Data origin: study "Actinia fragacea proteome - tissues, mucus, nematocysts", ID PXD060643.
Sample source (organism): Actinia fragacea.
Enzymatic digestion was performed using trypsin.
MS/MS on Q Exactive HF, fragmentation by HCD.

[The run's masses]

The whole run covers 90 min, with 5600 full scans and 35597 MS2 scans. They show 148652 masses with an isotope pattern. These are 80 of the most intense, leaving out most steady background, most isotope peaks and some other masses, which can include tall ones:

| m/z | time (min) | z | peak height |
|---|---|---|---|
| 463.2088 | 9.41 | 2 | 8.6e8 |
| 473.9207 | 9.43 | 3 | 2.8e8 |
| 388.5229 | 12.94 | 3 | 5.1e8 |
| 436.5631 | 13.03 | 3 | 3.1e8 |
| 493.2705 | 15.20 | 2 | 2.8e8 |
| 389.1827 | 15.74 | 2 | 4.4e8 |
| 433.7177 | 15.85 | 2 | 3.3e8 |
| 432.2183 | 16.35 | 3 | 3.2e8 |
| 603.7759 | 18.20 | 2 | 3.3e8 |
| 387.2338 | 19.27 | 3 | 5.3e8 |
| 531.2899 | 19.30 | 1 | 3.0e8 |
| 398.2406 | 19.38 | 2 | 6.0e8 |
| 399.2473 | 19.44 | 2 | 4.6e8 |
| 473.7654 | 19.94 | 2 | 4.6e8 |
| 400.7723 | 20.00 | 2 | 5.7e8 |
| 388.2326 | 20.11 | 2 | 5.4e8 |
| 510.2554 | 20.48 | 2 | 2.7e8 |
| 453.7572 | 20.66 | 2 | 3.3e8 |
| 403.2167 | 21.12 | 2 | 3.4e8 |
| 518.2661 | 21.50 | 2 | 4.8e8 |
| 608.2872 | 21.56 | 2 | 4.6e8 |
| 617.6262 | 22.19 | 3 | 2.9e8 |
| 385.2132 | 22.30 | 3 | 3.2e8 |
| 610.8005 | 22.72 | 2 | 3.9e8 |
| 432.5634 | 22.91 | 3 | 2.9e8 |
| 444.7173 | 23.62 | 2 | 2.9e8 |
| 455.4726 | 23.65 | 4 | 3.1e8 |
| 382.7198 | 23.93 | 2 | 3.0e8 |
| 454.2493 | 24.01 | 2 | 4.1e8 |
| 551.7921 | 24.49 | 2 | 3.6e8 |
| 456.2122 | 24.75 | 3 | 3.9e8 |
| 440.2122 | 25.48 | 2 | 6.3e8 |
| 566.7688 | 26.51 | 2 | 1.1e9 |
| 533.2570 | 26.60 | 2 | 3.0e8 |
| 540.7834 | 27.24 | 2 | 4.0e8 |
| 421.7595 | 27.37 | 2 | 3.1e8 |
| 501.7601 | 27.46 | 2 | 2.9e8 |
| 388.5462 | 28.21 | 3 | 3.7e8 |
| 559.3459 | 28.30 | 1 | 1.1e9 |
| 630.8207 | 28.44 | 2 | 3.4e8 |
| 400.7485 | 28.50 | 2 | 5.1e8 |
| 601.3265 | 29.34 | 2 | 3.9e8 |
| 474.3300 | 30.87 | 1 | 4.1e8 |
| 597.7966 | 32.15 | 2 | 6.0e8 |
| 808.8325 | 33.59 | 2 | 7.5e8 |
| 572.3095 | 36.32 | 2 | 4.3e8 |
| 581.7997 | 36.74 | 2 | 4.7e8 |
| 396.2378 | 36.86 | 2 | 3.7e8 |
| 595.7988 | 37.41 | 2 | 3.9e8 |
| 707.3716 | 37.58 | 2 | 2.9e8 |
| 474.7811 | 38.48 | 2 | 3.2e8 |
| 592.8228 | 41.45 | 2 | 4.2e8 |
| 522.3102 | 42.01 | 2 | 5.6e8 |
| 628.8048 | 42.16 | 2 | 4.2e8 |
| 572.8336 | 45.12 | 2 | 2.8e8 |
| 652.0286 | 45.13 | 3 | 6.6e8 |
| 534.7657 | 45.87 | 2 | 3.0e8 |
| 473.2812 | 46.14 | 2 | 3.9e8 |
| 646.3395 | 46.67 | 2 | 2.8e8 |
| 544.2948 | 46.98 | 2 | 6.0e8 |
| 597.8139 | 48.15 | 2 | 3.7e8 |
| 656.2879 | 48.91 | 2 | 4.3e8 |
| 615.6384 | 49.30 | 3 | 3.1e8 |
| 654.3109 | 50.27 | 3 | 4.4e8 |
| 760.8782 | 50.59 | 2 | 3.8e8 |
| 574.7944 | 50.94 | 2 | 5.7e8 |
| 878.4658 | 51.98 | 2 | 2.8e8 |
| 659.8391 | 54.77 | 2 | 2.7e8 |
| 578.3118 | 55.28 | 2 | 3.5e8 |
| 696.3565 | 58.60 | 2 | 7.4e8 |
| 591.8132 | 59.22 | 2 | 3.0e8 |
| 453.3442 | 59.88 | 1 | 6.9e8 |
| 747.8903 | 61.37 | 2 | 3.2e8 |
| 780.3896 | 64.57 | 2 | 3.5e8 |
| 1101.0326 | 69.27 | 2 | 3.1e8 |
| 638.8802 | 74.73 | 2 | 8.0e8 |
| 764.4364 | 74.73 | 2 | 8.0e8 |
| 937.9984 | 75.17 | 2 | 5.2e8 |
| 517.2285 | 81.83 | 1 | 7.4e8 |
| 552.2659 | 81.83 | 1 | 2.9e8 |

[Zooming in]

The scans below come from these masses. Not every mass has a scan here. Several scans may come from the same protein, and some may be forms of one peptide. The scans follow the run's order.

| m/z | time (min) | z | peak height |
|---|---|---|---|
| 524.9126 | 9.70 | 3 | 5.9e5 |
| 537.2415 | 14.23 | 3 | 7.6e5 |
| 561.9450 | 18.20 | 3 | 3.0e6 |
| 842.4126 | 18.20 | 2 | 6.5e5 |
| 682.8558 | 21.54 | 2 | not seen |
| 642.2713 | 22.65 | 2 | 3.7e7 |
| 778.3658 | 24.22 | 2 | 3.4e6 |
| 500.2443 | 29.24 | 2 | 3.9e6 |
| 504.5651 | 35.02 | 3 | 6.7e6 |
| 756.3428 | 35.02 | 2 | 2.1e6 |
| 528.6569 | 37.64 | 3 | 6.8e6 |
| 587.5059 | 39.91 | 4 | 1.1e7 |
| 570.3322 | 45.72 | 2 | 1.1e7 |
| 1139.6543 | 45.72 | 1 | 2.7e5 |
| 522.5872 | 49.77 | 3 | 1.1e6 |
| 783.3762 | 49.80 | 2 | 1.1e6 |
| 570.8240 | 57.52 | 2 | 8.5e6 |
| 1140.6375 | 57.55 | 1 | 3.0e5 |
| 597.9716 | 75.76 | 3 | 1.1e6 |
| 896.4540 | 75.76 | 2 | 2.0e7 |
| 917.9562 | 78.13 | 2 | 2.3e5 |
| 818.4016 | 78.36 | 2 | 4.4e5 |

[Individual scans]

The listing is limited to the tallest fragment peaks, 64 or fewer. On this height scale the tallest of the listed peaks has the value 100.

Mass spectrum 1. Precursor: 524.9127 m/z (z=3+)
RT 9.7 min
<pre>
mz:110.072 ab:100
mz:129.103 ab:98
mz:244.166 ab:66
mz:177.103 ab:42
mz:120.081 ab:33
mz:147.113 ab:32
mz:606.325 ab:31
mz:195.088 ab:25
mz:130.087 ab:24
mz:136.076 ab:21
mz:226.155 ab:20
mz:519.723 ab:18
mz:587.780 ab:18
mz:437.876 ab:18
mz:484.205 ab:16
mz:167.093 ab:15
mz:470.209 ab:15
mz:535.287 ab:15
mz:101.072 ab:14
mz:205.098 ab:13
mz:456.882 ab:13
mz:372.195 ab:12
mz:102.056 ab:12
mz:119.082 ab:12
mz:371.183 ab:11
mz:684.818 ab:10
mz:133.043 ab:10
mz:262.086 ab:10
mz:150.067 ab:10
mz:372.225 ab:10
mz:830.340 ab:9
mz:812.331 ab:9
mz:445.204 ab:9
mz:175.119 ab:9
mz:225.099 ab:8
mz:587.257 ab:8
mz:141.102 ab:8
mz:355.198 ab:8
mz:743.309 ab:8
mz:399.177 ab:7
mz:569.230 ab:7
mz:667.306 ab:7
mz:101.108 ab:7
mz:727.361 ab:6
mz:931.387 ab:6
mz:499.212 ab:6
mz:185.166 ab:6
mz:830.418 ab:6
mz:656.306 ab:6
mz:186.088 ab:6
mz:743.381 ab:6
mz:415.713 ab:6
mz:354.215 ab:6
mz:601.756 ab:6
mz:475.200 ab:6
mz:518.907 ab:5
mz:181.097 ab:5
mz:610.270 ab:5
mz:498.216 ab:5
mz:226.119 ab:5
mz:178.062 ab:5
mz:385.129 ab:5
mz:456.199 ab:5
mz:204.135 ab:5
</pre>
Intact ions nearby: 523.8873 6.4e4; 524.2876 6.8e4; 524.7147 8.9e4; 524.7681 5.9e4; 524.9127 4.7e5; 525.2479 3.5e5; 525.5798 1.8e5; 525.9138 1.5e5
Peaks accounted for: {"147.113": "y1 +K", "244.166": "y2 +P", "372.225": "y3 +Q", "535.287": "y4 +Y", "606.325": "y5 +A", "743.381": "y6 +H", "372.195": "y6^2+", "830.418": "y7 +S", "415.713": "y7^2+", "587.780": "y11^2+", "656.306": "y12^2+ +H", "437.876": "y12^3+", "684.818": "y13^2+ +G", "456.882": "y13^3+", "205.098": "b2 +GF", "399.177": "b4 +GH", "456.199": "b5 +G", "743.309": "b8 +GTE", "830.340": "b9 +S", "484.205": "b10^2+ +H", "519.723": "b11^2+ +A", "129.103": "y1-H2O", "130.087": "y1-NH3", "226.155": "y2-H2O", "354.215": "y3-H2O", "355.198": "y3-NH3", "812.331": "b9-H2O", "475.200": "b10-H2O^2+", "177.103": "a2", "371.183": "a4", "518.907": "precursor-H2O^3+", "167.093": "GH-CO internal", "195.088": "GH internal", "225.099": "SH internal", "226.119": "QP internal", "101.072": "Imm-Q", "101.108": "Imm-K", "102.056": "Imm-E", "110.072": "Imm-H", "120.081": "Imm-F", "136.076": "Imm-Y"}
Rank 1: GFGHGGTESHAYQPK
Assignment confidence: 99%
Protein: Cysteine-rich protein 2-like (LOC116297631, A0A6P8I2K4, Actinia tenebrosa)

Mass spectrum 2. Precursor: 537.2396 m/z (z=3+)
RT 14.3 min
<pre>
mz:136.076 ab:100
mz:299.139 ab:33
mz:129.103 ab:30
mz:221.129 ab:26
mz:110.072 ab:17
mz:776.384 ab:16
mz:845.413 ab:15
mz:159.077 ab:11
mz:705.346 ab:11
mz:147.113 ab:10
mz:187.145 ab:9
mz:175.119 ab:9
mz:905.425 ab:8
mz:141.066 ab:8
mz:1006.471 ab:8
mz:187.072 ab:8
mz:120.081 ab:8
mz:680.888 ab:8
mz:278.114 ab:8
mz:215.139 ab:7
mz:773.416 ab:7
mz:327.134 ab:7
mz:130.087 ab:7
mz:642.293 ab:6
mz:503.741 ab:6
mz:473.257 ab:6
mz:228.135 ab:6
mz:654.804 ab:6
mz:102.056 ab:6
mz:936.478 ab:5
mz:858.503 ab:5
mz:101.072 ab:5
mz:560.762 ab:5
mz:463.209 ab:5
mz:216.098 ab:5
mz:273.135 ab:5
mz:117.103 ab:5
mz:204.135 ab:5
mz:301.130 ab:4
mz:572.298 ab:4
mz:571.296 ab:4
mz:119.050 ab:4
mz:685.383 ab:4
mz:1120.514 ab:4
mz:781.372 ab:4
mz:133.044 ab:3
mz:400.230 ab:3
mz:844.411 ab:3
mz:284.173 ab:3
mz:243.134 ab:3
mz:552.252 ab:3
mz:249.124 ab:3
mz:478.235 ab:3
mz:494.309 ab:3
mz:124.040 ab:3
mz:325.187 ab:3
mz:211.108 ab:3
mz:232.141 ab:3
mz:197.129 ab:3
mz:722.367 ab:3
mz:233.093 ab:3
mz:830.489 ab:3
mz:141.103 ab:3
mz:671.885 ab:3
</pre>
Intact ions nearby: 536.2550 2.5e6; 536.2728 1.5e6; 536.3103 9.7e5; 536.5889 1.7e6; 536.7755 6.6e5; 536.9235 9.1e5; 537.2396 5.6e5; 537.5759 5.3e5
Peaks accounted for: {"175.119": "y1 +R", "463.209": "y3 +C(cam)Q", "705.346": "y5 +GK(cam)", "776.384": "y6 +A", "905.425": "y7 +E", "1006.471": "y8 +T", "503.741": "y8^2+", "1120.514": "y9 +N", "560.762": "y9^2+", "642.293": "y10^2+ +Y", "327.134": "b2 +YY", "552.252": "y9-NH3^2+", "299.139": "a2", "216.098": "NT internal", "278.114": "YN internal", "101.072": "Imm-Q", "102.056": "Imm-E", "133.044": "Imm-C(cam)", "136.076": "Imm-Y"}
Rank 1: YYYNTEAGK(cam)C(cam)QR
Assignment confidence: 75%
Other contenders: something else (25%)
Protein: Actinia tenebrosa protease inhibitors (A0A6P8HC43, Actinia tenebrosa), if the peptide is right

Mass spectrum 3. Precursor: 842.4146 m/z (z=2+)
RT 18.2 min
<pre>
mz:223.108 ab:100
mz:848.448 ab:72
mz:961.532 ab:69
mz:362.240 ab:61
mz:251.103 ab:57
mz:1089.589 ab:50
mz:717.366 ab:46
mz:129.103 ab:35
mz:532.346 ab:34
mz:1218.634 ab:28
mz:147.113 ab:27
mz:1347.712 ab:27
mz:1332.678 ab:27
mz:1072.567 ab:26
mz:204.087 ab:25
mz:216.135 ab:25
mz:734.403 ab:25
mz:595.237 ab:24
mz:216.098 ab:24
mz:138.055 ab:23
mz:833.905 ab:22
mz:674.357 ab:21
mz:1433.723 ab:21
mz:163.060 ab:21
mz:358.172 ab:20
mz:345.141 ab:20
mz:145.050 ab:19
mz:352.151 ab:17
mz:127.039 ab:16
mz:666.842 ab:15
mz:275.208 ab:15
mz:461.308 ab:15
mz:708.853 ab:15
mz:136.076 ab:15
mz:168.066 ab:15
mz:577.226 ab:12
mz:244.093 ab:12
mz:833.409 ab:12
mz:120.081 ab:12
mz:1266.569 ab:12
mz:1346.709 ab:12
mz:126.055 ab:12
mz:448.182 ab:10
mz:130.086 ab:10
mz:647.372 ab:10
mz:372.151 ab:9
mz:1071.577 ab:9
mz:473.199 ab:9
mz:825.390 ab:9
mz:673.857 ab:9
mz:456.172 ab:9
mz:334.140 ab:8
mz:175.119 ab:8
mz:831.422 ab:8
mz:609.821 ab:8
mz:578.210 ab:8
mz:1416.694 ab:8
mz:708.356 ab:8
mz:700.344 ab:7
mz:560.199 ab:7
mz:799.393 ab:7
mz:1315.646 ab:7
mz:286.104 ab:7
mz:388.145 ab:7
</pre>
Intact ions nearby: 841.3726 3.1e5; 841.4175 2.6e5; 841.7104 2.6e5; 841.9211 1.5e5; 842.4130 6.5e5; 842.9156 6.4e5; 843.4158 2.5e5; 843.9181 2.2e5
Peaks accounted for: {"147.113": "y1 +K", "275.208": "y2 +K", "362.240": "y3 +S", "461.308": "y4 +V", "532.346": "y5 +A", "647.372": "y6 +D", "734.403": "y7 +S", "848.448": "y8 +N", "961.532": "y9 +L", "1089.589": "y10 +Q", "1218.634": "y11 +E", "609.821": "y11^2+", "1332.678": "y12 +N", "666.842": "y12^2+", "1433.723": "y13 +T", "717.366": "y13^2+", "251.103": "b2 +SY", "352.151": "b3 +T", "595.237": "b5 +NE", "129.103": "y1-H2O", "130.086": "y1-NH3", "831.422": "y8-NH3", "1071.577": "y10-H2O", "1072.567": "y10-NH3", "1315.646": "y12-NH3", "1416.694": "y13-NH3", "708.356": "y13-H2O^2+", "708.853": "y13-NH3^2+", "334.140": "b3-H2O", "448.182": "b4-H2O", "577.226": "b5-H2O", "578.210": "b5-NH3", "223.108": "a2", "833.409": "precursor-H2O^2+", "833.905": "precursor-NH3^2+", "216.098": "TN internal", "216.135": "SK internal", "244.093": "NE internal", "345.141": "TNE internal", "372.151": "NEQ internal", "388.145": "NSDA internal", "473.199": "TNEQ internal", "136.076": "Imm-Y"}
Rank 1: SYTNEQLNSDAVSKK
Assignment confidence: 99%
Protein: peptidylprolyl isomerase (LOC116303842, A0A6P8ISL5, Actinia tenebrosa)

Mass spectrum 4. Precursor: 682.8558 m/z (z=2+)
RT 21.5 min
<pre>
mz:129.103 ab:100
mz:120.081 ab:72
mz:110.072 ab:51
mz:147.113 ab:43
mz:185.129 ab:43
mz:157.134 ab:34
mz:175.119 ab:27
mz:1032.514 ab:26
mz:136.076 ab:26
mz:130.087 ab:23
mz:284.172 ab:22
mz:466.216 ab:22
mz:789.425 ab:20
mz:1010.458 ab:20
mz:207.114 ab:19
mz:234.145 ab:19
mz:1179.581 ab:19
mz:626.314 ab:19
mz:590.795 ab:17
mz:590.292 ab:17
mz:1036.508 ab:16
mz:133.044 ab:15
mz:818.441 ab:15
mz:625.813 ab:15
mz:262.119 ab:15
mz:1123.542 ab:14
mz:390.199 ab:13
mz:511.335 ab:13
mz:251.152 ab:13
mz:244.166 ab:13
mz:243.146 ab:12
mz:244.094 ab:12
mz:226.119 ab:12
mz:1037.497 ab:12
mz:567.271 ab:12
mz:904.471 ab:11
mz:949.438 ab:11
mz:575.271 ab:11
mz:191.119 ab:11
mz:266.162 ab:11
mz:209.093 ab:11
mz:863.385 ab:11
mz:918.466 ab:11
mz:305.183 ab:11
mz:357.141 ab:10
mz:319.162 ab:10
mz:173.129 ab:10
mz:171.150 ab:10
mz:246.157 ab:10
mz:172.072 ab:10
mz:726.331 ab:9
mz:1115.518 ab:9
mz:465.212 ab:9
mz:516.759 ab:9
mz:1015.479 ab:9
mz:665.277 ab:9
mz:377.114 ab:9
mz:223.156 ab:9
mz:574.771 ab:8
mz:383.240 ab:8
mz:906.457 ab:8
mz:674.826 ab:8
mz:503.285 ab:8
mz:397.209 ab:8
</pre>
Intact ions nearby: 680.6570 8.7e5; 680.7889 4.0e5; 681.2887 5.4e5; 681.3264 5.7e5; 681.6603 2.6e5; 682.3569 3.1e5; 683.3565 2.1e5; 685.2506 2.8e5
Peaks accounted for: {"147.113": "y1 +K", "284.172": "y2 +H", "383.240": "y3 +V", "511.335": "y4 +K", "789.425": "y6 +YD", "918.466": "y7 +E", "1032.514": "y8 +N", "516.759": "y8^2+", "1179.581": "y9 +F", "590.292": "y9^2+", "625.813": "y10^2+ +A", "185.129": "b2 +IA", "129.103": "y1-H2O", "130.087": "y1-NH3", "266.162": "y2-H2O", "1015.479": "y8-NH3", "157.134": "a2", "244.094": "NE internal", "262.119": "FN internal", "110.072": "Imm-H", "120.081": "Imm-F", "136.076": "Imm-Y", "590.795": "y9^2+ isotope", "626.314": "y10^2+ isotope"}
Rank 1: IAFNEYDKVHK at M+1
Assignment confidence: 99%
Protein: Phosphomannomutase (LOC116291174, A0A6P8HNG2, Actinia tenebrosa)

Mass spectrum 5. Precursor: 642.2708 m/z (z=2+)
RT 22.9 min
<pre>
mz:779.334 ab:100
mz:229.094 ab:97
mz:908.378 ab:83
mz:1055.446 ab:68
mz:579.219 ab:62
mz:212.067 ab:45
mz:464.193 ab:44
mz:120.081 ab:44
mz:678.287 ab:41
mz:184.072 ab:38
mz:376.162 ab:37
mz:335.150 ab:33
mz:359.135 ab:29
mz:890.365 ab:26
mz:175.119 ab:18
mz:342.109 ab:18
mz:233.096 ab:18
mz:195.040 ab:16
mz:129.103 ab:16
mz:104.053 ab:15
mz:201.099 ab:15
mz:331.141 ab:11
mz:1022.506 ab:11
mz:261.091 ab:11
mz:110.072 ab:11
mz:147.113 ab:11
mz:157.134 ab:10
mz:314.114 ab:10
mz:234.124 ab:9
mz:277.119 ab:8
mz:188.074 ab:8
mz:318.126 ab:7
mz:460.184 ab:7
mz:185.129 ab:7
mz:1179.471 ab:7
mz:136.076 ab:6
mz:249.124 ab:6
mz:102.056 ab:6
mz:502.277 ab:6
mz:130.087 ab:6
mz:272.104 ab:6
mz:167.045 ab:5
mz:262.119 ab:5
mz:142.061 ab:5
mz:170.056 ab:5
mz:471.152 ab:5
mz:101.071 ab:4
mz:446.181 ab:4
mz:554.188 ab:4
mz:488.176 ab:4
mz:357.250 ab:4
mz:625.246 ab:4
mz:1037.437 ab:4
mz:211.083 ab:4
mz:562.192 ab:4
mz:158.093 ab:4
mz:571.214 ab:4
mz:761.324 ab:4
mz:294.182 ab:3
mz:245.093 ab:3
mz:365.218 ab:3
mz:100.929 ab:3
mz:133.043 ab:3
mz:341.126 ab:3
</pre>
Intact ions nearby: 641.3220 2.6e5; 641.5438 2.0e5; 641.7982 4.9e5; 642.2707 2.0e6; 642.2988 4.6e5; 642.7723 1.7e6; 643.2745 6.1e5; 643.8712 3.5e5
Peaks accounted for: {"175.119": "y1 +R", "335.150": "y2 +C(cam)", "579.219": "y4 +ED", "678.287": "y5 +V", "779.334": "y6 +T", "908.378": "y7 +E", "1055.446": "y8 +F", "229.094": "b2 +NN", "376.162": "b3 +F", "158.093": "y1-NH3", "318.126": "y2-NH3", "562.192": "y4-NH3", "761.324": "y6-H2O", "890.365": "y7-H2O", "446.181": "y7-NH3^2+", "1037.437": "y8-H2O", "211.083": "b2-H2O", "212.067": "b2-NH3", "359.135": "b3-NH3", "488.176": "b4-NH3", "201.099": "a2", "234.124": "NF-CO internal", "249.124": "FE-CO internal", "262.119": "NF internal", "277.119": "FE internal", "102.056": "Imm-E", "120.081": "Imm-F", "133.043": "Imm-C(cam)"}
Rank 1: NNFETVEDC(cam)R
Assignment confidence: 75%
Other contenders: NNFETVDEC(cam)R (20%)
Protein: Actinia tenebrosa protease inhibitors (A0A6P8HC43, Actinia tenebrosa), if the peptide is right

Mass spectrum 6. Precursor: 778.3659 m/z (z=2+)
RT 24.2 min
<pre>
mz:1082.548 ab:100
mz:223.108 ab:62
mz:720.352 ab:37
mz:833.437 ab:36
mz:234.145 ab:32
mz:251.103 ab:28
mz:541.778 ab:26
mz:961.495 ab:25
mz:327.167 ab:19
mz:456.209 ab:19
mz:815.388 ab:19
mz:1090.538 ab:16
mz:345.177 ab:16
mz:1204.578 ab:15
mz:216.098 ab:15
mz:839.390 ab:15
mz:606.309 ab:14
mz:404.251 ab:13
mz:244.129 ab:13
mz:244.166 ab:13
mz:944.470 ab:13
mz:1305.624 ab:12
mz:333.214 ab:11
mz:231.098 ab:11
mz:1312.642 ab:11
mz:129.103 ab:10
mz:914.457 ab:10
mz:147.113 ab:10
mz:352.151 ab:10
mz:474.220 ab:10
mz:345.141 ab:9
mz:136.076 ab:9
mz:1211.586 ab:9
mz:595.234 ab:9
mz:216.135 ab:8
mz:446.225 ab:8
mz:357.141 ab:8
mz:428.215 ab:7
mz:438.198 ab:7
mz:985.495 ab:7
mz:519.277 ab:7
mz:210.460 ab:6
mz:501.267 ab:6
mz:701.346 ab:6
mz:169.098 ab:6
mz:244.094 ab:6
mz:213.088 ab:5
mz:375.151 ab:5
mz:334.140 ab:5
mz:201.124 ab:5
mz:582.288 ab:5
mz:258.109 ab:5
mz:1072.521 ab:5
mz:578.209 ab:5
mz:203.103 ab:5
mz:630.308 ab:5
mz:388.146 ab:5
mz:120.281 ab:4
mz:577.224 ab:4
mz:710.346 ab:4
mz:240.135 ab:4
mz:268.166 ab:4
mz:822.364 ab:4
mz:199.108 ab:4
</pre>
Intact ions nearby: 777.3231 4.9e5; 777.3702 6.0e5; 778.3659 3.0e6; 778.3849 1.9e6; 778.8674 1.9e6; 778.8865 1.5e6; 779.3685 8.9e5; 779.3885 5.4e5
Compared with scan 3, the neutral mass is about 128.10 Da lighter. Recurring here: that scan's b2, b3, b5 and y1. Moved by the same mass: scan 3's y3 to 234.145 (y2 here), y4 to 333.214 (y3 here), y5 to 404.251 (y4 here), y6 to 519.277 (y5 here), y7 to 606.309 (y6 here).
Peaks accounted for: {"147.113": "y1 +K", "234.145": "y2 +S", "333.214": "y3 +V", "404.251": "y4 +A", "519.277": "y5 +D", "606.309": "y6 +S", "720.352": "y7 +N", "833.437": "y8 +L", "961.495": "y9 +Q", "1090.538": "y10 +E", "1204.578": "y11 +N", "1305.624": "y12 +T", "251.103": "b2 +SY", "352.151": "b3 +T", "595.234": "b5 +NE", "129.103": "y1-H2O", "216.135": "y2-H2O", "501.267": "y5-H2O", "944.470": "y9-NH3", "1072.521": "y10-H2O", "334.140": "b3-H2O", "577.224": "b5-H2O", "578.209": "b5-NH3", "223.108": "a2", "216.098": "TN internal", "244.094": "NE internal", "258.109": "EQ internal", "345.141": "TNE internal", "388.146": "NSDA internal", "136.076": "Imm-Y"}
Rank 1: SYTNEQLNSDAVSK
Assignment confidence: 99%
Protein: peptidylprolyl isomerase (LOC116303842, A0A6P8ISL5, Actinia tenebrosa)
Likely interfering peptide: SGVTEPAVNAEQEPK/2 at m/z 778.38, with b3 244.129, y2 244.166, b4 345.177, b5 474.220, y5 630.308, y6 701.346, y7 815.388, y8 914.457, y9 985.495, y10 1082.548, y11 1211.586, y12 1312.642

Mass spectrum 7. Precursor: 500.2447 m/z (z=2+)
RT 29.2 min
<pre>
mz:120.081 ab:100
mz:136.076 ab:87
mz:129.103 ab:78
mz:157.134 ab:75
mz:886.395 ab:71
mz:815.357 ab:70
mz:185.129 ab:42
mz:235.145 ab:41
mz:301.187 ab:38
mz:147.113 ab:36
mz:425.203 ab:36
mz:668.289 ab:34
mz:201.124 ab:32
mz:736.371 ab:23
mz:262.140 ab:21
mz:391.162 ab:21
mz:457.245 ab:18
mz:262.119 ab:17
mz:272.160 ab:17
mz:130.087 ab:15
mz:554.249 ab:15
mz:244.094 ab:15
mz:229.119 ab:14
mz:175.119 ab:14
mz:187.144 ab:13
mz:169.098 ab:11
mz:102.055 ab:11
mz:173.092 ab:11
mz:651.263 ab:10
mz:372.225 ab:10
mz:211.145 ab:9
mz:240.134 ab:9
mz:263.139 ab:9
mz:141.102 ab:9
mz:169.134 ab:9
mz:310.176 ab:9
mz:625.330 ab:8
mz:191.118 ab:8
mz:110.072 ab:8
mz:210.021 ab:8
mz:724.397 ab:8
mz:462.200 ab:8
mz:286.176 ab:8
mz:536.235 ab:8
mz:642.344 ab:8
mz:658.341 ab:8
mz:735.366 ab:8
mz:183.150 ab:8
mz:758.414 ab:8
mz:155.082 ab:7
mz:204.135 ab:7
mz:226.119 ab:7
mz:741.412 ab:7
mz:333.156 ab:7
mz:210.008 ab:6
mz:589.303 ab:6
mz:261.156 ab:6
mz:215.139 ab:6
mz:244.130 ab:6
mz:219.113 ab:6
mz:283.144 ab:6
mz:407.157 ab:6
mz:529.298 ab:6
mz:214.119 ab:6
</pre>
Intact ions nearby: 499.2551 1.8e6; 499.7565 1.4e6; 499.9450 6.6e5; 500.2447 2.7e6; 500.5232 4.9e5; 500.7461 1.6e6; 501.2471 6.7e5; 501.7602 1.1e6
Peaks accounted for: {"147.113": "y1 +K", "262.140": "y2 +D", "425.203": "y3 +Y", "554.249": "y4 +E", "668.289": "y5 +N", "815.357": "y6 +F", "886.395": "y7 +A", "185.129": "b2 +IA", "129.103": "y1-H2O", "130.087": "y1-NH3", "244.130": "y2-H2O", "536.235": "y4-H2O", "651.263": "y5-NH3", "157.134": "a2", "191.118": "AF-CO internal", "219.113": "AF internal", "244.094": "NE internal", "262.119": "FN internal", "333.156": "AFN internal", "391.162": "FNE internal", "407.157": "NEY internal", "462.200": "AFNE internal", "102.055": "Imm-E", "120.081": "Imm-F", "136.076": "Imm-Y"}
Rank 1: IAFNEYDK
Assignment confidence: 99%
Protein: Phosphomannomutase (LOC116291174, A0A6P8HNG2, Actinia tenebrosa)

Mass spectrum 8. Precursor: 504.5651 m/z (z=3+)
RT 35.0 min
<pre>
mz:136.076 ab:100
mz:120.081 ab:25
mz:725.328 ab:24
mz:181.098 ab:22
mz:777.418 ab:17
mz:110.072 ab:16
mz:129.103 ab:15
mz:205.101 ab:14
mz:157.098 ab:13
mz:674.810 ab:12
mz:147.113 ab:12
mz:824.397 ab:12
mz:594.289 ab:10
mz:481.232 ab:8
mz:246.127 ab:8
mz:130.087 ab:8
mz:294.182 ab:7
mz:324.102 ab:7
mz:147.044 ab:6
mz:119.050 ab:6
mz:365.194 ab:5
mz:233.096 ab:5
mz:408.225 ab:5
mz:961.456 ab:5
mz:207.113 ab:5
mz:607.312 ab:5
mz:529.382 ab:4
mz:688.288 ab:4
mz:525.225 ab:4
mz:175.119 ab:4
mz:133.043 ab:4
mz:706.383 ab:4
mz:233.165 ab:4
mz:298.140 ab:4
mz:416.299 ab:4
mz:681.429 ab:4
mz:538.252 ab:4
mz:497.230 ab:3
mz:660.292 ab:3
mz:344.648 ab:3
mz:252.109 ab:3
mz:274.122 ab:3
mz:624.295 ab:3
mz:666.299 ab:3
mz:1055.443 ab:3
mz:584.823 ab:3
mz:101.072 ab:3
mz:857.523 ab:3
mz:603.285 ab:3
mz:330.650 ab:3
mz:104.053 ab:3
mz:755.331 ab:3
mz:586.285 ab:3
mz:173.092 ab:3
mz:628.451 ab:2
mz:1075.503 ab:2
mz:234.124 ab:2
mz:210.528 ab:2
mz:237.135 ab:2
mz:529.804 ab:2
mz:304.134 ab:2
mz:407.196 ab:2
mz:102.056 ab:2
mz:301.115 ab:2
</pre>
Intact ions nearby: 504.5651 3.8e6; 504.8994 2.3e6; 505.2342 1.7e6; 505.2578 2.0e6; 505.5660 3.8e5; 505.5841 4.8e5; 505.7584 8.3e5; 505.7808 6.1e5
Peaks accounted for: {"147.113": "y1 +K", "294.182": "y2 +F", "408.225": "y3 +N", "594.289": "y5 +GE", "725.328": "y6 +M", "824.397": "y7 +V", "961.456": "y8 +H", "481.232": "y8^2+", "1075.503": "y9 +N", "538.252": "y9^2+", "674.810": "y11^2+ +C(cam)L", "324.102": "b2 +YC(cam)", "688.288": "b5 +LNH", "344.648": "b5^2+", "129.103": "y1-H2O", "130.087": "y1-NH3", "586.285": "y10-NH3^2+", "666.299": "y11-NH3^2+", "660.292": "a5", "237.135": "HV internal", "246.127": "C(cam)L-CO internal", "252.109": "NH internal", "274.122": "C(cam)L internal", "301.115": "GEN internal", "365.194": "LNH internal", "525.225": "C(cam)LNH internal", "102.056": "Imm-E", "104.053": "Imm-M", "110.072": "Imm-H", "120.081": "Imm-F", "133.043": "Imm-C(cam)", "136.076": "Imm-Y"}
Rank 1: YC(cam)LNHVMGENFK
Assignment confidence: 99%
Protein: Phosphomannomutase (LOC116291174, A0A6P8HNG2, Actinia tenebrosa)

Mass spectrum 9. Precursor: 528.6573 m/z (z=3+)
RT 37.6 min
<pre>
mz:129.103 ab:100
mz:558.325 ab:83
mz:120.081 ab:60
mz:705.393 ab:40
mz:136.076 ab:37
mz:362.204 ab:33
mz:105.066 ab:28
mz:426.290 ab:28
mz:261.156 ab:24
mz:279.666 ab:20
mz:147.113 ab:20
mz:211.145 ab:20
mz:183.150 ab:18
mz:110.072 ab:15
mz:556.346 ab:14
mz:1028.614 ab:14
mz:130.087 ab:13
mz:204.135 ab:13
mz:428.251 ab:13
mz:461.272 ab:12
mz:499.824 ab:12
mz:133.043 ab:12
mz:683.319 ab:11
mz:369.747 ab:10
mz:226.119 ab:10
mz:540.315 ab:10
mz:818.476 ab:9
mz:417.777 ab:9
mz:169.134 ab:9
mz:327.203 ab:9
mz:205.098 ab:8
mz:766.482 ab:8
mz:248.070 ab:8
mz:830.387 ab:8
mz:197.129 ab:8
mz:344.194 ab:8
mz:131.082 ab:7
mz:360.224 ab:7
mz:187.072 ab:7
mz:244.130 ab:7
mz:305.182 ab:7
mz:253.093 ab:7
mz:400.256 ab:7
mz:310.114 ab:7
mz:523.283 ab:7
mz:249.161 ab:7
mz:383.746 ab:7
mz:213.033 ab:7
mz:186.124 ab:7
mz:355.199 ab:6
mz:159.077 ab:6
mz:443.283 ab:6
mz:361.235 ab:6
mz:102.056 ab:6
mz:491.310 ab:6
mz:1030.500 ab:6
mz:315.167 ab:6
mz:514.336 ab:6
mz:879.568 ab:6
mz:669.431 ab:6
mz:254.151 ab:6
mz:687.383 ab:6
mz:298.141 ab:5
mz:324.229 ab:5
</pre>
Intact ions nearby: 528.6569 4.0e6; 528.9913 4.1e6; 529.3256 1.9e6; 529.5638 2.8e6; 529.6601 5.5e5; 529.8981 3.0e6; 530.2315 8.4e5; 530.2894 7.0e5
Peaks accounted for: {"147.113": "y1 +K", "204.135": "y2 +G", "305.182": "y3 +T", "362.204": "y4 +G", "461.272": "y5 +V", "558.325": "y6 +P", "279.666": "y6^2+", "705.393": "y7 +F", "818.476": "y8 +I", "1028.614": "y10 +PL", "186.124": "b2 +KG", "315.167": "b3 +E", "428.251": "b4 +I", "556.346": "b5 +K", "327.203": "b6^2+ +P", "766.482": "b7 +L", "383.746": "b7^2+", "879.568": "b8 +I", "129.103": "y1-H2O", "130.087": "y1-NH3", "344.194": "y4-H2O", "540.315": "y6-H2O", "687.383": "y7-H2O", "298.141": "b3-NH3", "400.256": "a4", "131.082": "GT-CO internal", "159.077": "GT internal", "169.134": "PV-CO internal", "183.150": "PL-CO internal", "187.072": "GE internal", "197.129": "PV internal", "211.145": "PL internal", "254.151": "PVG internal", "324.229": "PLI internal", "355.199": "PVGT internal", "102.056": "Imm-E", "120.081": "Imm-F"}
Rank 1: KGEIKPLIFPVGTGK
Assignment confidence: 99%
Protein: peptidylprolyl isomerase (LOC116303842, A0A6P8ISL5, Actinia tenebrosa)

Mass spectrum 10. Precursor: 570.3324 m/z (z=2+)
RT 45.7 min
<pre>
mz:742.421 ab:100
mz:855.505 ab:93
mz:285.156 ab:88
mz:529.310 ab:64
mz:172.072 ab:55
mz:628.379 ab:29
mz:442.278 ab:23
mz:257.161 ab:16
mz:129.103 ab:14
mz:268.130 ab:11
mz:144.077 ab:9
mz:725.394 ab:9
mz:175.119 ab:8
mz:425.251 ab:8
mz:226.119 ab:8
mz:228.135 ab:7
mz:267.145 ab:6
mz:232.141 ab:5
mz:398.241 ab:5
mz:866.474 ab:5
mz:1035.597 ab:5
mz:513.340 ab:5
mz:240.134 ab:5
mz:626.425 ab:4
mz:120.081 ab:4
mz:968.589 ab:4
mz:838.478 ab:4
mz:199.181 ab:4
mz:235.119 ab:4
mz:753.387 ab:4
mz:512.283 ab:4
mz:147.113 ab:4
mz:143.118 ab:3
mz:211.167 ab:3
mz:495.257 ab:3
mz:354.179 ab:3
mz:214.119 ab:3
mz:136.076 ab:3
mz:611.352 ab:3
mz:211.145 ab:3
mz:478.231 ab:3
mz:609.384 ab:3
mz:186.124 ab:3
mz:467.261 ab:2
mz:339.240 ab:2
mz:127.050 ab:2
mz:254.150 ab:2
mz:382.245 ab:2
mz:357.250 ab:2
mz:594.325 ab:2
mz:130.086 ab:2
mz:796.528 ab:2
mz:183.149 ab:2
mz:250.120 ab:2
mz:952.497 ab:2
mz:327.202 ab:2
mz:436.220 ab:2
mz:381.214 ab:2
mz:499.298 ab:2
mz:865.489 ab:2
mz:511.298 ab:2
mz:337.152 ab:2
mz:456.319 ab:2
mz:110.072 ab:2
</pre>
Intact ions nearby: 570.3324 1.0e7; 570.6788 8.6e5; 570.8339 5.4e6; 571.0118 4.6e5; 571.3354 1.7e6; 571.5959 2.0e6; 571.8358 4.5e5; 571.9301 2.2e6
Peaks accounted for: {"175.119": "y1 +R", "232.141": "y2 +G", "442.278": "y4 +PI", "529.310": "y5 +S", "628.379": "y6 +V", "742.421": "y7 +N", "855.505": "y8 +I", "968.589": "y9 +L", "172.072": "b2 +NG", "285.156": "b3 +L", "398.241": "b4 +I", "512.283": "b5 +N", "611.352": "b6 +V", "425.251": "y4-NH3", "511.298": "y5-H2O", "725.394": "y7-NH3", "838.478": "y8-NH3", "267.145": "b3-H2O", "268.130": "b3-NH3", "381.214": "b4-NH3", "495.257": "b5-NH3", "594.325": "b6-NH3", "144.077": "a2", "257.161": "a3", "183.149": "PI-CO internal", "186.124": "NV-CO internal", "211.145": "PI internal", "214.119": "NV internal", "228.135": "IN internal", "327.202": "INV internal"}
Rank 1: NGLINVSPIGR
Assignment confidence: 99%
Protein: Phosphomannomutase (LOC116291174, A0A6P8HNG2, Actinia tenebrosa)

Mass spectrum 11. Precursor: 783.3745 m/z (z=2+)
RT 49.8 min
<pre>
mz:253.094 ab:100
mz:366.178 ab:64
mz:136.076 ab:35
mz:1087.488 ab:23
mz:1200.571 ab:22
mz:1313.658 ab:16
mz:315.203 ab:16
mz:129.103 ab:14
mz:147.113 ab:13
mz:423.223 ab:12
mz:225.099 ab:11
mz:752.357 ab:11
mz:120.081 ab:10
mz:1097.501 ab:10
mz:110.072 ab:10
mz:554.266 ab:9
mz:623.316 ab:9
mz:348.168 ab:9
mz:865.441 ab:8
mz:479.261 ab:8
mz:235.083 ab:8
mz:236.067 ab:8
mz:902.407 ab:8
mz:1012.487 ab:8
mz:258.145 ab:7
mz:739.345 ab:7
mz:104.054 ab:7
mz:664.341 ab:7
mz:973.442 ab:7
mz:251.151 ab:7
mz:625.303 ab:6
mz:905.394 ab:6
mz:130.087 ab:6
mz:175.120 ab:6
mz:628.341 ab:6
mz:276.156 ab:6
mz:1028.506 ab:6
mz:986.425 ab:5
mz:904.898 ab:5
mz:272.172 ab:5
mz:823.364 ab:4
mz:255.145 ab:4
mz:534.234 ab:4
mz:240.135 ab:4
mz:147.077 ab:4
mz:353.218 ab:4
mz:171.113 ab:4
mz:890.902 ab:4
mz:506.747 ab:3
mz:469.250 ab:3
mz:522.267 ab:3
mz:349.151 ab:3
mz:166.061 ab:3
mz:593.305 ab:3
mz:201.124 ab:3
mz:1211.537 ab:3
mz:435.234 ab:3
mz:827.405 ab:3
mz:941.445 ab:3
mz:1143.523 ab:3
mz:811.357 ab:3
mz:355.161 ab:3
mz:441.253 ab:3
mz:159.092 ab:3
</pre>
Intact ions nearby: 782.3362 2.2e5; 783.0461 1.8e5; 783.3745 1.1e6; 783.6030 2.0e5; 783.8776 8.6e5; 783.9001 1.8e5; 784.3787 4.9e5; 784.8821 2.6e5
Peaks accounted for: {"147.113": "y1 +K", "276.156": "y2 +E", "423.223": "y3 +F", "554.266": "y4 +M", "625.303": "y5 +A", "739.345": "y6 +N", "902.407": "y7 +Y", "973.442": "y8 +A", "1087.488": "y9 +N", "1200.571": "y10 +I", "1313.658": "y11 +L", "253.094": "b2 +DH", "366.178": "b3 +L", "479.261": "b4 +I", "593.305": "b5 +N", "664.341": "b6 +A", "827.405": "b7 +Y", "941.445": "b8 +N", "1012.487": "b9 +A", "506.747": "b9^2+", "1143.523": "b10 +M", "129.103": "y1-H2O", "130.087": "y1-NH3", "258.145": "y2-H2O", "235.083": "b2-H2O", "348.168": "b3-H2O", "225.099": "a2", "251.151": "HL internal", "349.151": "NAY internal", "104.054": "Imm-M", "110.072": "Imm-H", "120.081": "Imm-F", "136.076": "Imm-Y"}
Rank 1: DHLINAYNAMFEK
Assignment confidence: 99%
Protein: peptidylprolyl isomerase (LOC116303842, A0A6P8ISL5, Actinia tenebrosa)

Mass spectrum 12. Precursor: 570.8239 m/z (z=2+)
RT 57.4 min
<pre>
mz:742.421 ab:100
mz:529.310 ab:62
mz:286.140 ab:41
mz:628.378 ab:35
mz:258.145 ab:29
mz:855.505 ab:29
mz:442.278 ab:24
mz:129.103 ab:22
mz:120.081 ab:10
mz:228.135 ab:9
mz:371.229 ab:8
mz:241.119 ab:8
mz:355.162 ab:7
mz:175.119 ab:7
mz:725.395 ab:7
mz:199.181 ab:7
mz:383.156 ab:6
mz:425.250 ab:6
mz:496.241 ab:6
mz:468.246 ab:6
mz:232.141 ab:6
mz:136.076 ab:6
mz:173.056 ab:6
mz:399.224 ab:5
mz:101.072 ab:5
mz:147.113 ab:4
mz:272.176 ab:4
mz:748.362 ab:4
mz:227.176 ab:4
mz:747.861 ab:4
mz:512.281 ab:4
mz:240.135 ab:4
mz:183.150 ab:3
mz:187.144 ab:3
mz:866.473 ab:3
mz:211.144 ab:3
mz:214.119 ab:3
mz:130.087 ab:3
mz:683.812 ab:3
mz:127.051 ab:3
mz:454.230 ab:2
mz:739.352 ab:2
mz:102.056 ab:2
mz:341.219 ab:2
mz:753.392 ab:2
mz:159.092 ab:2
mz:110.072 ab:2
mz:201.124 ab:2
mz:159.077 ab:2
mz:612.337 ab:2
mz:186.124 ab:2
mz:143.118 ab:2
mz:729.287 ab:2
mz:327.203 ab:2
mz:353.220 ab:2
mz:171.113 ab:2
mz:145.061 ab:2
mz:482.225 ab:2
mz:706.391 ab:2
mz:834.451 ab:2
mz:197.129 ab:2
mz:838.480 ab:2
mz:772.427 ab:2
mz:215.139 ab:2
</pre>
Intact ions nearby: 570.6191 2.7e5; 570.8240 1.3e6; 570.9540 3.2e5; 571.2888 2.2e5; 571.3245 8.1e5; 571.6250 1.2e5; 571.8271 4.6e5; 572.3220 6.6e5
Compared with scan 10, the neutral mass is about 0.98 Da heavier. Recurring here: scan 10's y1, y2, y4, y5, y6, y7 and y8. Moved by the same mass: that scan's b2 to 173.056, b3 to 286.140, b4 to 399.224, b6 to 612.337.
Peaks accounted for: {"175.119": "y1 +R", "232.141": "y2 +G", "442.278": "y4 +PI", "529.310": "y5 +S", "628.378": "y6 +V", "742.421": "y7 +N", "855.505": "y8 +I", "173.056": "b2 +N(deam)G", "286.140": "b3 +L", "399.224": "b4 +I", "612.337": "b6 +NV", "425.250": "y4-NH3", "512.281": "y5-NH3", "725.395": "y7-NH3", "838.480": "y8-NH3", "496.241": "b5-NH3", "145.061": "a2", "258.145": "a3", "371.229": "a4", "143.118": "GL-CO internal", "171.113": "GL internal", "183.150": "PI-CO internal", "186.124": "NV-CO internal", "199.181": "LI-CO internal", "211.144": "PI internal", "214.119": "NV internal", "227.176": "LI internal", "228.135": "IN internal", "327.203": "INV internal", "341.219": "LIN internal"}
Rank 1: N(deam)GLINVSPIGR
Assignment confidence: 99%
Protein: Phosphomannomutase (LOC116291174, A0A6P8HNG2, Actinia tenebrosa)

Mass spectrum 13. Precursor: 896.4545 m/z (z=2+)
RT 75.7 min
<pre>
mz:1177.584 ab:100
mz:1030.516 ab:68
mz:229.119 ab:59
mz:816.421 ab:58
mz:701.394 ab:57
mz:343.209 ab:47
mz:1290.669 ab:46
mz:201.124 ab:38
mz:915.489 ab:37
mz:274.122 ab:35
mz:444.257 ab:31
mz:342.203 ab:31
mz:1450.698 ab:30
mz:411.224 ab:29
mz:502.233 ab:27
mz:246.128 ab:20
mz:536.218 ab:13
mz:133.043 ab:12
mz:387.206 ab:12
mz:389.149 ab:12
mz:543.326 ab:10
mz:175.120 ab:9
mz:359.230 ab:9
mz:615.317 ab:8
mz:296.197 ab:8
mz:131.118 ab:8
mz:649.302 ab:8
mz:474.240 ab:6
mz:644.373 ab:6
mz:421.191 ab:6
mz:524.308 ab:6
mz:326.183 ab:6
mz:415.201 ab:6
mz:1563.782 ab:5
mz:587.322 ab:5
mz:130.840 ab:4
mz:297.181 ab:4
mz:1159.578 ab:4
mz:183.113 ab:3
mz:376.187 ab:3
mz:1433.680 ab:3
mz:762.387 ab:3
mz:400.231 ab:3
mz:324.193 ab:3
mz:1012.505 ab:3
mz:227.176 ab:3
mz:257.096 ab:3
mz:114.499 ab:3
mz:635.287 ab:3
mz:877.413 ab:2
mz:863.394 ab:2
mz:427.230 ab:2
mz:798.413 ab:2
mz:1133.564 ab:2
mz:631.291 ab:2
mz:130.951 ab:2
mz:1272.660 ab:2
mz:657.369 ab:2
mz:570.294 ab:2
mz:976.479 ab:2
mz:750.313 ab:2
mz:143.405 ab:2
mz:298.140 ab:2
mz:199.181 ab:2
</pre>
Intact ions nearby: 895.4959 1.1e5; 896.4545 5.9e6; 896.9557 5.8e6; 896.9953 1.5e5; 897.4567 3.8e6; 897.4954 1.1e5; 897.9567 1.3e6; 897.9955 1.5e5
Peaks accounted for: {"175.120": "y1 +R", "343.209": "y3 +PA", "444.257": "y4 +T", "543.326": "y5 +V", "644.373": "y6 +T", "701.394": "y7 +G", "816.421": "y8 +D", "915.489": "y9 +V", "1030.516": "y10 +D", "1177.584": "y11 +F", "1290.669": "y12 +L", "1450.698": "y13 +C(cam)", "1563.782": "y14 +L", "229.119": "b2 +DI", "342.203": "b3 +L", "502.233": "b4 +C(cam)", "615.317": "b5 +L", "762.387": "b6 +F", "877.413": "b7 +D", "976.479": "b8 +V", "326.183": "y3-NH3", "427.230": "y4-NH3", "798.413": "y8-H2O", "1012.505": "y10-H2O", "1159.578": "y11-H2O", "1272.660": "y12-H2O", "1433.680": "y13-NH3", "324.193": "b3-H2O", "201.124": "a2", "474.240": "a4", "587.322": "a5", "199.181": "IL-CO internal", "227.176": "IL internal", "246.128": "LC(cam)-CO internal", "274.122": "LC(cam) internal", "376.187": "LFD internal", "387.206": "ILC(cam) internal", "421.191": "C(cam)LF internal", "536.218": "C(cam)LFD internal", "133.043": "Imm-C(cam)"}
Rank 1: DILC(cam)LFDVDGTVTPAR
Assignment confidence: 99%
Protein: Phosphomannomutase (LOC116291174, A0A6P8HNG2, Actinia tenebrosa)

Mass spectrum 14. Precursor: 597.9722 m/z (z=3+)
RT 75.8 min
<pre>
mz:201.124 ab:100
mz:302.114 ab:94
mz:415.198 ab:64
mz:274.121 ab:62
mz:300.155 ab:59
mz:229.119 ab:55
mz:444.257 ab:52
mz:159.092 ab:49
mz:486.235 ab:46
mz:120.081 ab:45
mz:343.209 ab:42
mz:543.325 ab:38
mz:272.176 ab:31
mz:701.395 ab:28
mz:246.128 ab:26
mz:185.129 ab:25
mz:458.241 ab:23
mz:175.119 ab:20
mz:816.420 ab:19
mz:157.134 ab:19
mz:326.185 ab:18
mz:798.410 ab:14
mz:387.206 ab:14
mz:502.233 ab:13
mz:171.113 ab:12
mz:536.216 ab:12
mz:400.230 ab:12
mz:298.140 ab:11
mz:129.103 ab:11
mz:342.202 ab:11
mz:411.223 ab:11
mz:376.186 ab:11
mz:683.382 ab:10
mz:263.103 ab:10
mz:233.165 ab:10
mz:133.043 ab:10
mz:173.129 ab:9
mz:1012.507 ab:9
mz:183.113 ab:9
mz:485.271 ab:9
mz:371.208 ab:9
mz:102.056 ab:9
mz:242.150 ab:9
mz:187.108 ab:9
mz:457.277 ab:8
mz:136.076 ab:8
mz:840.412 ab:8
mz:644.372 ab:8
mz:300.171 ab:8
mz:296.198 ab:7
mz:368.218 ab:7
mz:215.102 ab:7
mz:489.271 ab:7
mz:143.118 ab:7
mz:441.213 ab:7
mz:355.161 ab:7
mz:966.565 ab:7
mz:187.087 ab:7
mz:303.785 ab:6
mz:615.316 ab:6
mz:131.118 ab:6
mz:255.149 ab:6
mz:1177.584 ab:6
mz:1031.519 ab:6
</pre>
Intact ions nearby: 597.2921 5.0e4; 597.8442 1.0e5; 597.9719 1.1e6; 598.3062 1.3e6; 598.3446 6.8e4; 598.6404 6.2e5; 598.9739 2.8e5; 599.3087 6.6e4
The same neutral mass as scan 13, in a different charge state and at about the same time. Shared peaks include that scan's y1, y3, y4, y5, y6, y7, y8 and y11.
Peaks accounted for: {"175.119": "y1 +R", "343.209": "y3 +PA", "444.257": "y4 +T", "543.325": "y5 +V", "644.372": "y6 +T", "701.395": "y7 +G", "816.420": "y8 +D", "1177.584": "y11 +FDV", "229.119": "b2 +DI", "342.202": "b3 +L", "502.233": "b4 +C(cam)", "615.316": "b5 +L", "326.185": "y3-NH3", "683.382": "y7-H2O", "798.410": "y8-H2O", "1012.507": "y10-H2O", "201.124": "a2", "376.186": "LFD internal", "387.206": "ILC(cam) internal", "536.216": "C(cam)LFD internal", "120.081": "Imm-F", "133.043": "Imm-C(cam)"}
Rank 1: DILC(cam)LFDVDGTVTPAR
Assignment confidence: 99%
Protein: Phosphomannomutase (LOC116291174, A0A6P8HNG2, Actinia tenebrosa)

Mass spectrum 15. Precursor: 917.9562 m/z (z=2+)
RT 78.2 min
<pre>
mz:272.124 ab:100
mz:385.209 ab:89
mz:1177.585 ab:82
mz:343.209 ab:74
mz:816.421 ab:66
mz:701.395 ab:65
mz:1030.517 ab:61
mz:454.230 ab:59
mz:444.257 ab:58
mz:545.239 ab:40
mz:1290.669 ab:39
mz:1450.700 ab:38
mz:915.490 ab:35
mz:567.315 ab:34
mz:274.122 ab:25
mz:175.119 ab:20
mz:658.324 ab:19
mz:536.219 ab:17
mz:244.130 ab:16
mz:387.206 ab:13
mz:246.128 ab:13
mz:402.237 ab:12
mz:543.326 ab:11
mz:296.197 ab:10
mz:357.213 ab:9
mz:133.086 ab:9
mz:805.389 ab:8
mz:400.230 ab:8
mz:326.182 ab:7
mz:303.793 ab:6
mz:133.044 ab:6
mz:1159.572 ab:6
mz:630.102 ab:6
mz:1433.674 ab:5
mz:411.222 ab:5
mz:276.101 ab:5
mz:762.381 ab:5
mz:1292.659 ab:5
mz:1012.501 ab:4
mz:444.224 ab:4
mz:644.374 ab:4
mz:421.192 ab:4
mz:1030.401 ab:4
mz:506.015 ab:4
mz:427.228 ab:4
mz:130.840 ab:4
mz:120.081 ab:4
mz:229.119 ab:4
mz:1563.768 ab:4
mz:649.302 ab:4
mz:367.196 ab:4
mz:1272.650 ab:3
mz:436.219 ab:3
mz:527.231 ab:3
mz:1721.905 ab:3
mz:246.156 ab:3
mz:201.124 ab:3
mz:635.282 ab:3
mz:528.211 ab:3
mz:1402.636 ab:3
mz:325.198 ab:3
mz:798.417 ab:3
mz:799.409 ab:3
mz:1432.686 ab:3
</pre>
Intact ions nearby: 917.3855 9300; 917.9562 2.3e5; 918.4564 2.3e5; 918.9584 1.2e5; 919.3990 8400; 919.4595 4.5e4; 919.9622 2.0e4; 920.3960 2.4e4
Relative to scan 14, this peptide measures about 43.00 Da heavier. The peaks in common include that scan's y1, y3, y4, y5, y6, y7, y8 and y11. Shifted by that mass: scan 14's b2 to 272.124, b3 to 385.209, b4 to 545.239, b5 to 658.324.
Peaks accounted for: {"175.119": "y1 +R", "246.156": "y2 +A", "343.209": "y3 +P", "444.257": "y4 +T", "543.326": "y5 +V", "644.374": "y6 +T", "701.395": "y7 +G", "816.421": "y8 +D", "915.490": "y9 +V", "1030.517": "y10 +D", "1177.585": "y11 +F", "1290.669": "y12 +L", "1450.700": "y13 +C(cam)", "272.124": "b2 +(carb)-DI", "385.209": "b3 +L", "545.239": "b4 +C(cam)", "658.324": "b5 +L", "805.389": "b6 +F", "325.198": "y3-H2O", "326.182": "y3-NH3", "427.228": "y4-NH3", "798.417": "y8-H2O", "1012.501": "y10-H2O", "1159.572": "y11-H2O", "1272.650": "y12-H2O", "1432.686": "y13-H2O", "1433.674": "y13-NH3", "367.196": "b3-H2O", "527.231": "b4-H2O", "244.130": "a2", "357.213": "a3", "201.124": "TV internal", "246.128": "LC(cam)-CO internal", "274.122": "LC(cam) internal", "387.206": "ILC(cam) internal", "421.192": "C(cam)LF internal", "536.219": "C(cam)LFD internal", "120.081": "Imm-F", "133.044": "Imm-C(cam)"}
Rank 1: (carb)-DILC(cam)LFDVDGTVTPAR
Assignment confidence: 85%
Other contenders: something else (15%)
Protein: Phosphomannomutase (LOC116291174, A0A6P8HNG2, Actinia tenebrosa)

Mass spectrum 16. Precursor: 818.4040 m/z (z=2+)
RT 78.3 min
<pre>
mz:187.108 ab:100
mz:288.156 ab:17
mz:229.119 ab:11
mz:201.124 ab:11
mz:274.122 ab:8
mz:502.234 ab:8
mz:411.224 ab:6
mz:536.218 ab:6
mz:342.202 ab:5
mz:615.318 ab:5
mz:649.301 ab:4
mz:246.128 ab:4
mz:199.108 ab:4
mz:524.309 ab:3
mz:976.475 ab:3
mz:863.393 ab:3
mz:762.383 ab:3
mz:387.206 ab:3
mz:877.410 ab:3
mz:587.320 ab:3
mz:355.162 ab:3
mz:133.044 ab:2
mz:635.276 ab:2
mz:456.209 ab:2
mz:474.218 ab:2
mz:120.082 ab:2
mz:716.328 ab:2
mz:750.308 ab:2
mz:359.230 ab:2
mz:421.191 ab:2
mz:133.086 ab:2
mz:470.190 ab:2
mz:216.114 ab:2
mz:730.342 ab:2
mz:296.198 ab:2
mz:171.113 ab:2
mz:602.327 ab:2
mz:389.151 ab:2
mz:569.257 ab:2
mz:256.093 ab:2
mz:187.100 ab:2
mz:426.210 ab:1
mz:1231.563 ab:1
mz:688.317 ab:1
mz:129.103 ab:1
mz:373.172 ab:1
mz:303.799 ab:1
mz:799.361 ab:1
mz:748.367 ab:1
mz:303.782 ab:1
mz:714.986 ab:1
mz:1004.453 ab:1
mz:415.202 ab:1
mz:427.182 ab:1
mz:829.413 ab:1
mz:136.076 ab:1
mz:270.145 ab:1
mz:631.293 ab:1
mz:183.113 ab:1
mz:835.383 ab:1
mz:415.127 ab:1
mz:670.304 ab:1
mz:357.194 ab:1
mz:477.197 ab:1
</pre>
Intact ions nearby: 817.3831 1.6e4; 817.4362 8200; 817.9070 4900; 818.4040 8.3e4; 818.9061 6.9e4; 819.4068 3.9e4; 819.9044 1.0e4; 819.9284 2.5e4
Compared with scan 13, this peptide measures about 156.10 Da lighter. Shared peaks include scan 13's b2, b3, b4, b5, b6, b7 and b8. Moved by the same mass: scan 13's y3 to 187.108 (y2 here), y4 to 288.156 (y3 here).
Peaks accounted for: {"187.108": "y2 +PA", "288.156": "y3 +T", "229.119": "b2 +DI", "342.202": "b3 +L", "502.234": "b4 +C(cam)", "615.318": "b5 +L", "762.383": "b6 +F", "877.410": "b7 +D", "976.475": "b8 +V", "270.145": "y3-H2O", "1231.563": "b11-H2O", "201.124": "a2", "587.320": "a5", "171.113": "TP-CO internal", "199.108": "TP internal", "246.128": "LC(cam)-CO internal", "274.122": "LC(cam) internal", "373.172": "VDGT internal", "387.206": "ILC(cam) internal", "421.191": "C(cam)LF internal", "477.197": "FDVD internal", "536.218": "C(cam)LFD internal", "120.082": "Imm-F", "133.044": "Imm-C(cam)"}
Rank 1: DILC(cam)LFDVDGTVTPA
Assignment confidence: 99%
Protein: Phosphomannomutase (LOC116291174, A0A6P8HNG2, Actinia tenebrosa)

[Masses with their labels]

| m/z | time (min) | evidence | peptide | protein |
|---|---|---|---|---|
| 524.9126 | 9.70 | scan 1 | GFGHGGTESHAYQPK | Cysteine-rich protein 2-like (A0A6P8I2K4) |
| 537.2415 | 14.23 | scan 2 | YYYNTEAGK(cam)C(cam)QR (uncertain) | Actinia tenebrosa protease inhibitors (A0A6P8HC43), if the peptide is right |
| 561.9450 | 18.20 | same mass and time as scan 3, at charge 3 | SYTNEQLNSDAVSKK | peptidylprolyl isomerase (A0A6P8ISL5) |
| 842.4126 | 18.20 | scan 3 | SYTNEQLNSDAVSKK | peptidylprolyl isomerase (A0A6P8ISL5) |
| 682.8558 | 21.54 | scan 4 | IAFNEYDKVHK at M+1 | Phosphomannomutase (A0A6P8HNG2) |
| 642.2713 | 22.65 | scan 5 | NNFETVEDC(cam)R (uncertain) | Actinia tenebrosa protease inhibitors (A0A6P8HC43), if the peptide is right |
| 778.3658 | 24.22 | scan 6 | SYTNEQLNSDAVSK | peptidylprolyl isomerase (A0A6P8ISL5) |
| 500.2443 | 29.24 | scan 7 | IAFNEYDK | Phosphomannomutase (A0A6P8HNG2) |
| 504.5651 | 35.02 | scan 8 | YC(cam)LNHVMGENFK | Phosphomannomutase (A0A6P8HNG2) |
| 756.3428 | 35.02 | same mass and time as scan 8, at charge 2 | YC(cam)LNHVMGENFK | Phosphomannomutase (A0A6P8HNG2) |
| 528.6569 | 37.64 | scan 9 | KGEIKPLIFPVGTGK | peptidylprolyl isomerase (A0A6P8ISL5) |
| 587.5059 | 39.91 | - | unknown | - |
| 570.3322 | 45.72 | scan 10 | NGLINVSPIGR | Phosphomannomutase (A0A6P8HNG2) |
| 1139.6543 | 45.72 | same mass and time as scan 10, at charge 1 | NGLINVSPIGR | Phosphomannomutase (A0A6P8HNG2) |
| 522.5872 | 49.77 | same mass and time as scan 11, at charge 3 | DHLINAYNAMFEK | peptidylprolyl isomerase (A0A6P8ISL5) |
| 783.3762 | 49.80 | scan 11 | DHLINAYNAMFEK | peptidylprolyl isomerase (A0A6P8ISL5) |
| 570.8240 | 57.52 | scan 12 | N(deam)GLINVSPIGR | Phosphomannomutase (A0A6P8HNG2) |
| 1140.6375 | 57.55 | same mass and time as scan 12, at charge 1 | N(deam)GLINVSPIGR | Phosphomannomutase (A0A6P8HNG2) |
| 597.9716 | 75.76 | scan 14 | DILC(cam)LFDVDGTVTPAR | Phosphomannomutase (A0A6P8HNG2) |
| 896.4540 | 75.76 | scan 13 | DILC(cam)LFDVDGTVTPAR | Phosphomannomutase (A0A6P8HNG2) |
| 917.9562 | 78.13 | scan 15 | (carb)-DILC(cam)LFDVDGTVTPAR | Phosphomannomutase (A0A6P8HNG2) |
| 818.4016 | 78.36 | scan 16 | DILC(cam)LFDVDGTVTPA | Phosphomannomutase (A0A6P8HNG2) |

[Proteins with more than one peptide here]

- Scans 3, 6, 9 and 11: 4 peptides of peptidylprolyl isomerase (LOC116303842, A0A6P8ISL5, Actinia tenebrosa). These scans cover residues 9-23, 57-69 and 166-180 of its 235 residues.
- Scans 4, 7, 8, 10, 12, 13, 14, 15 and 16: 6 peptides of Phosphomannomutase (LOC116291174, A0A6P8HNG2, Actinia tenebrosa). These scans cover residues 8-23, 127-137, 145-155 and 194-205 of its 219 residues.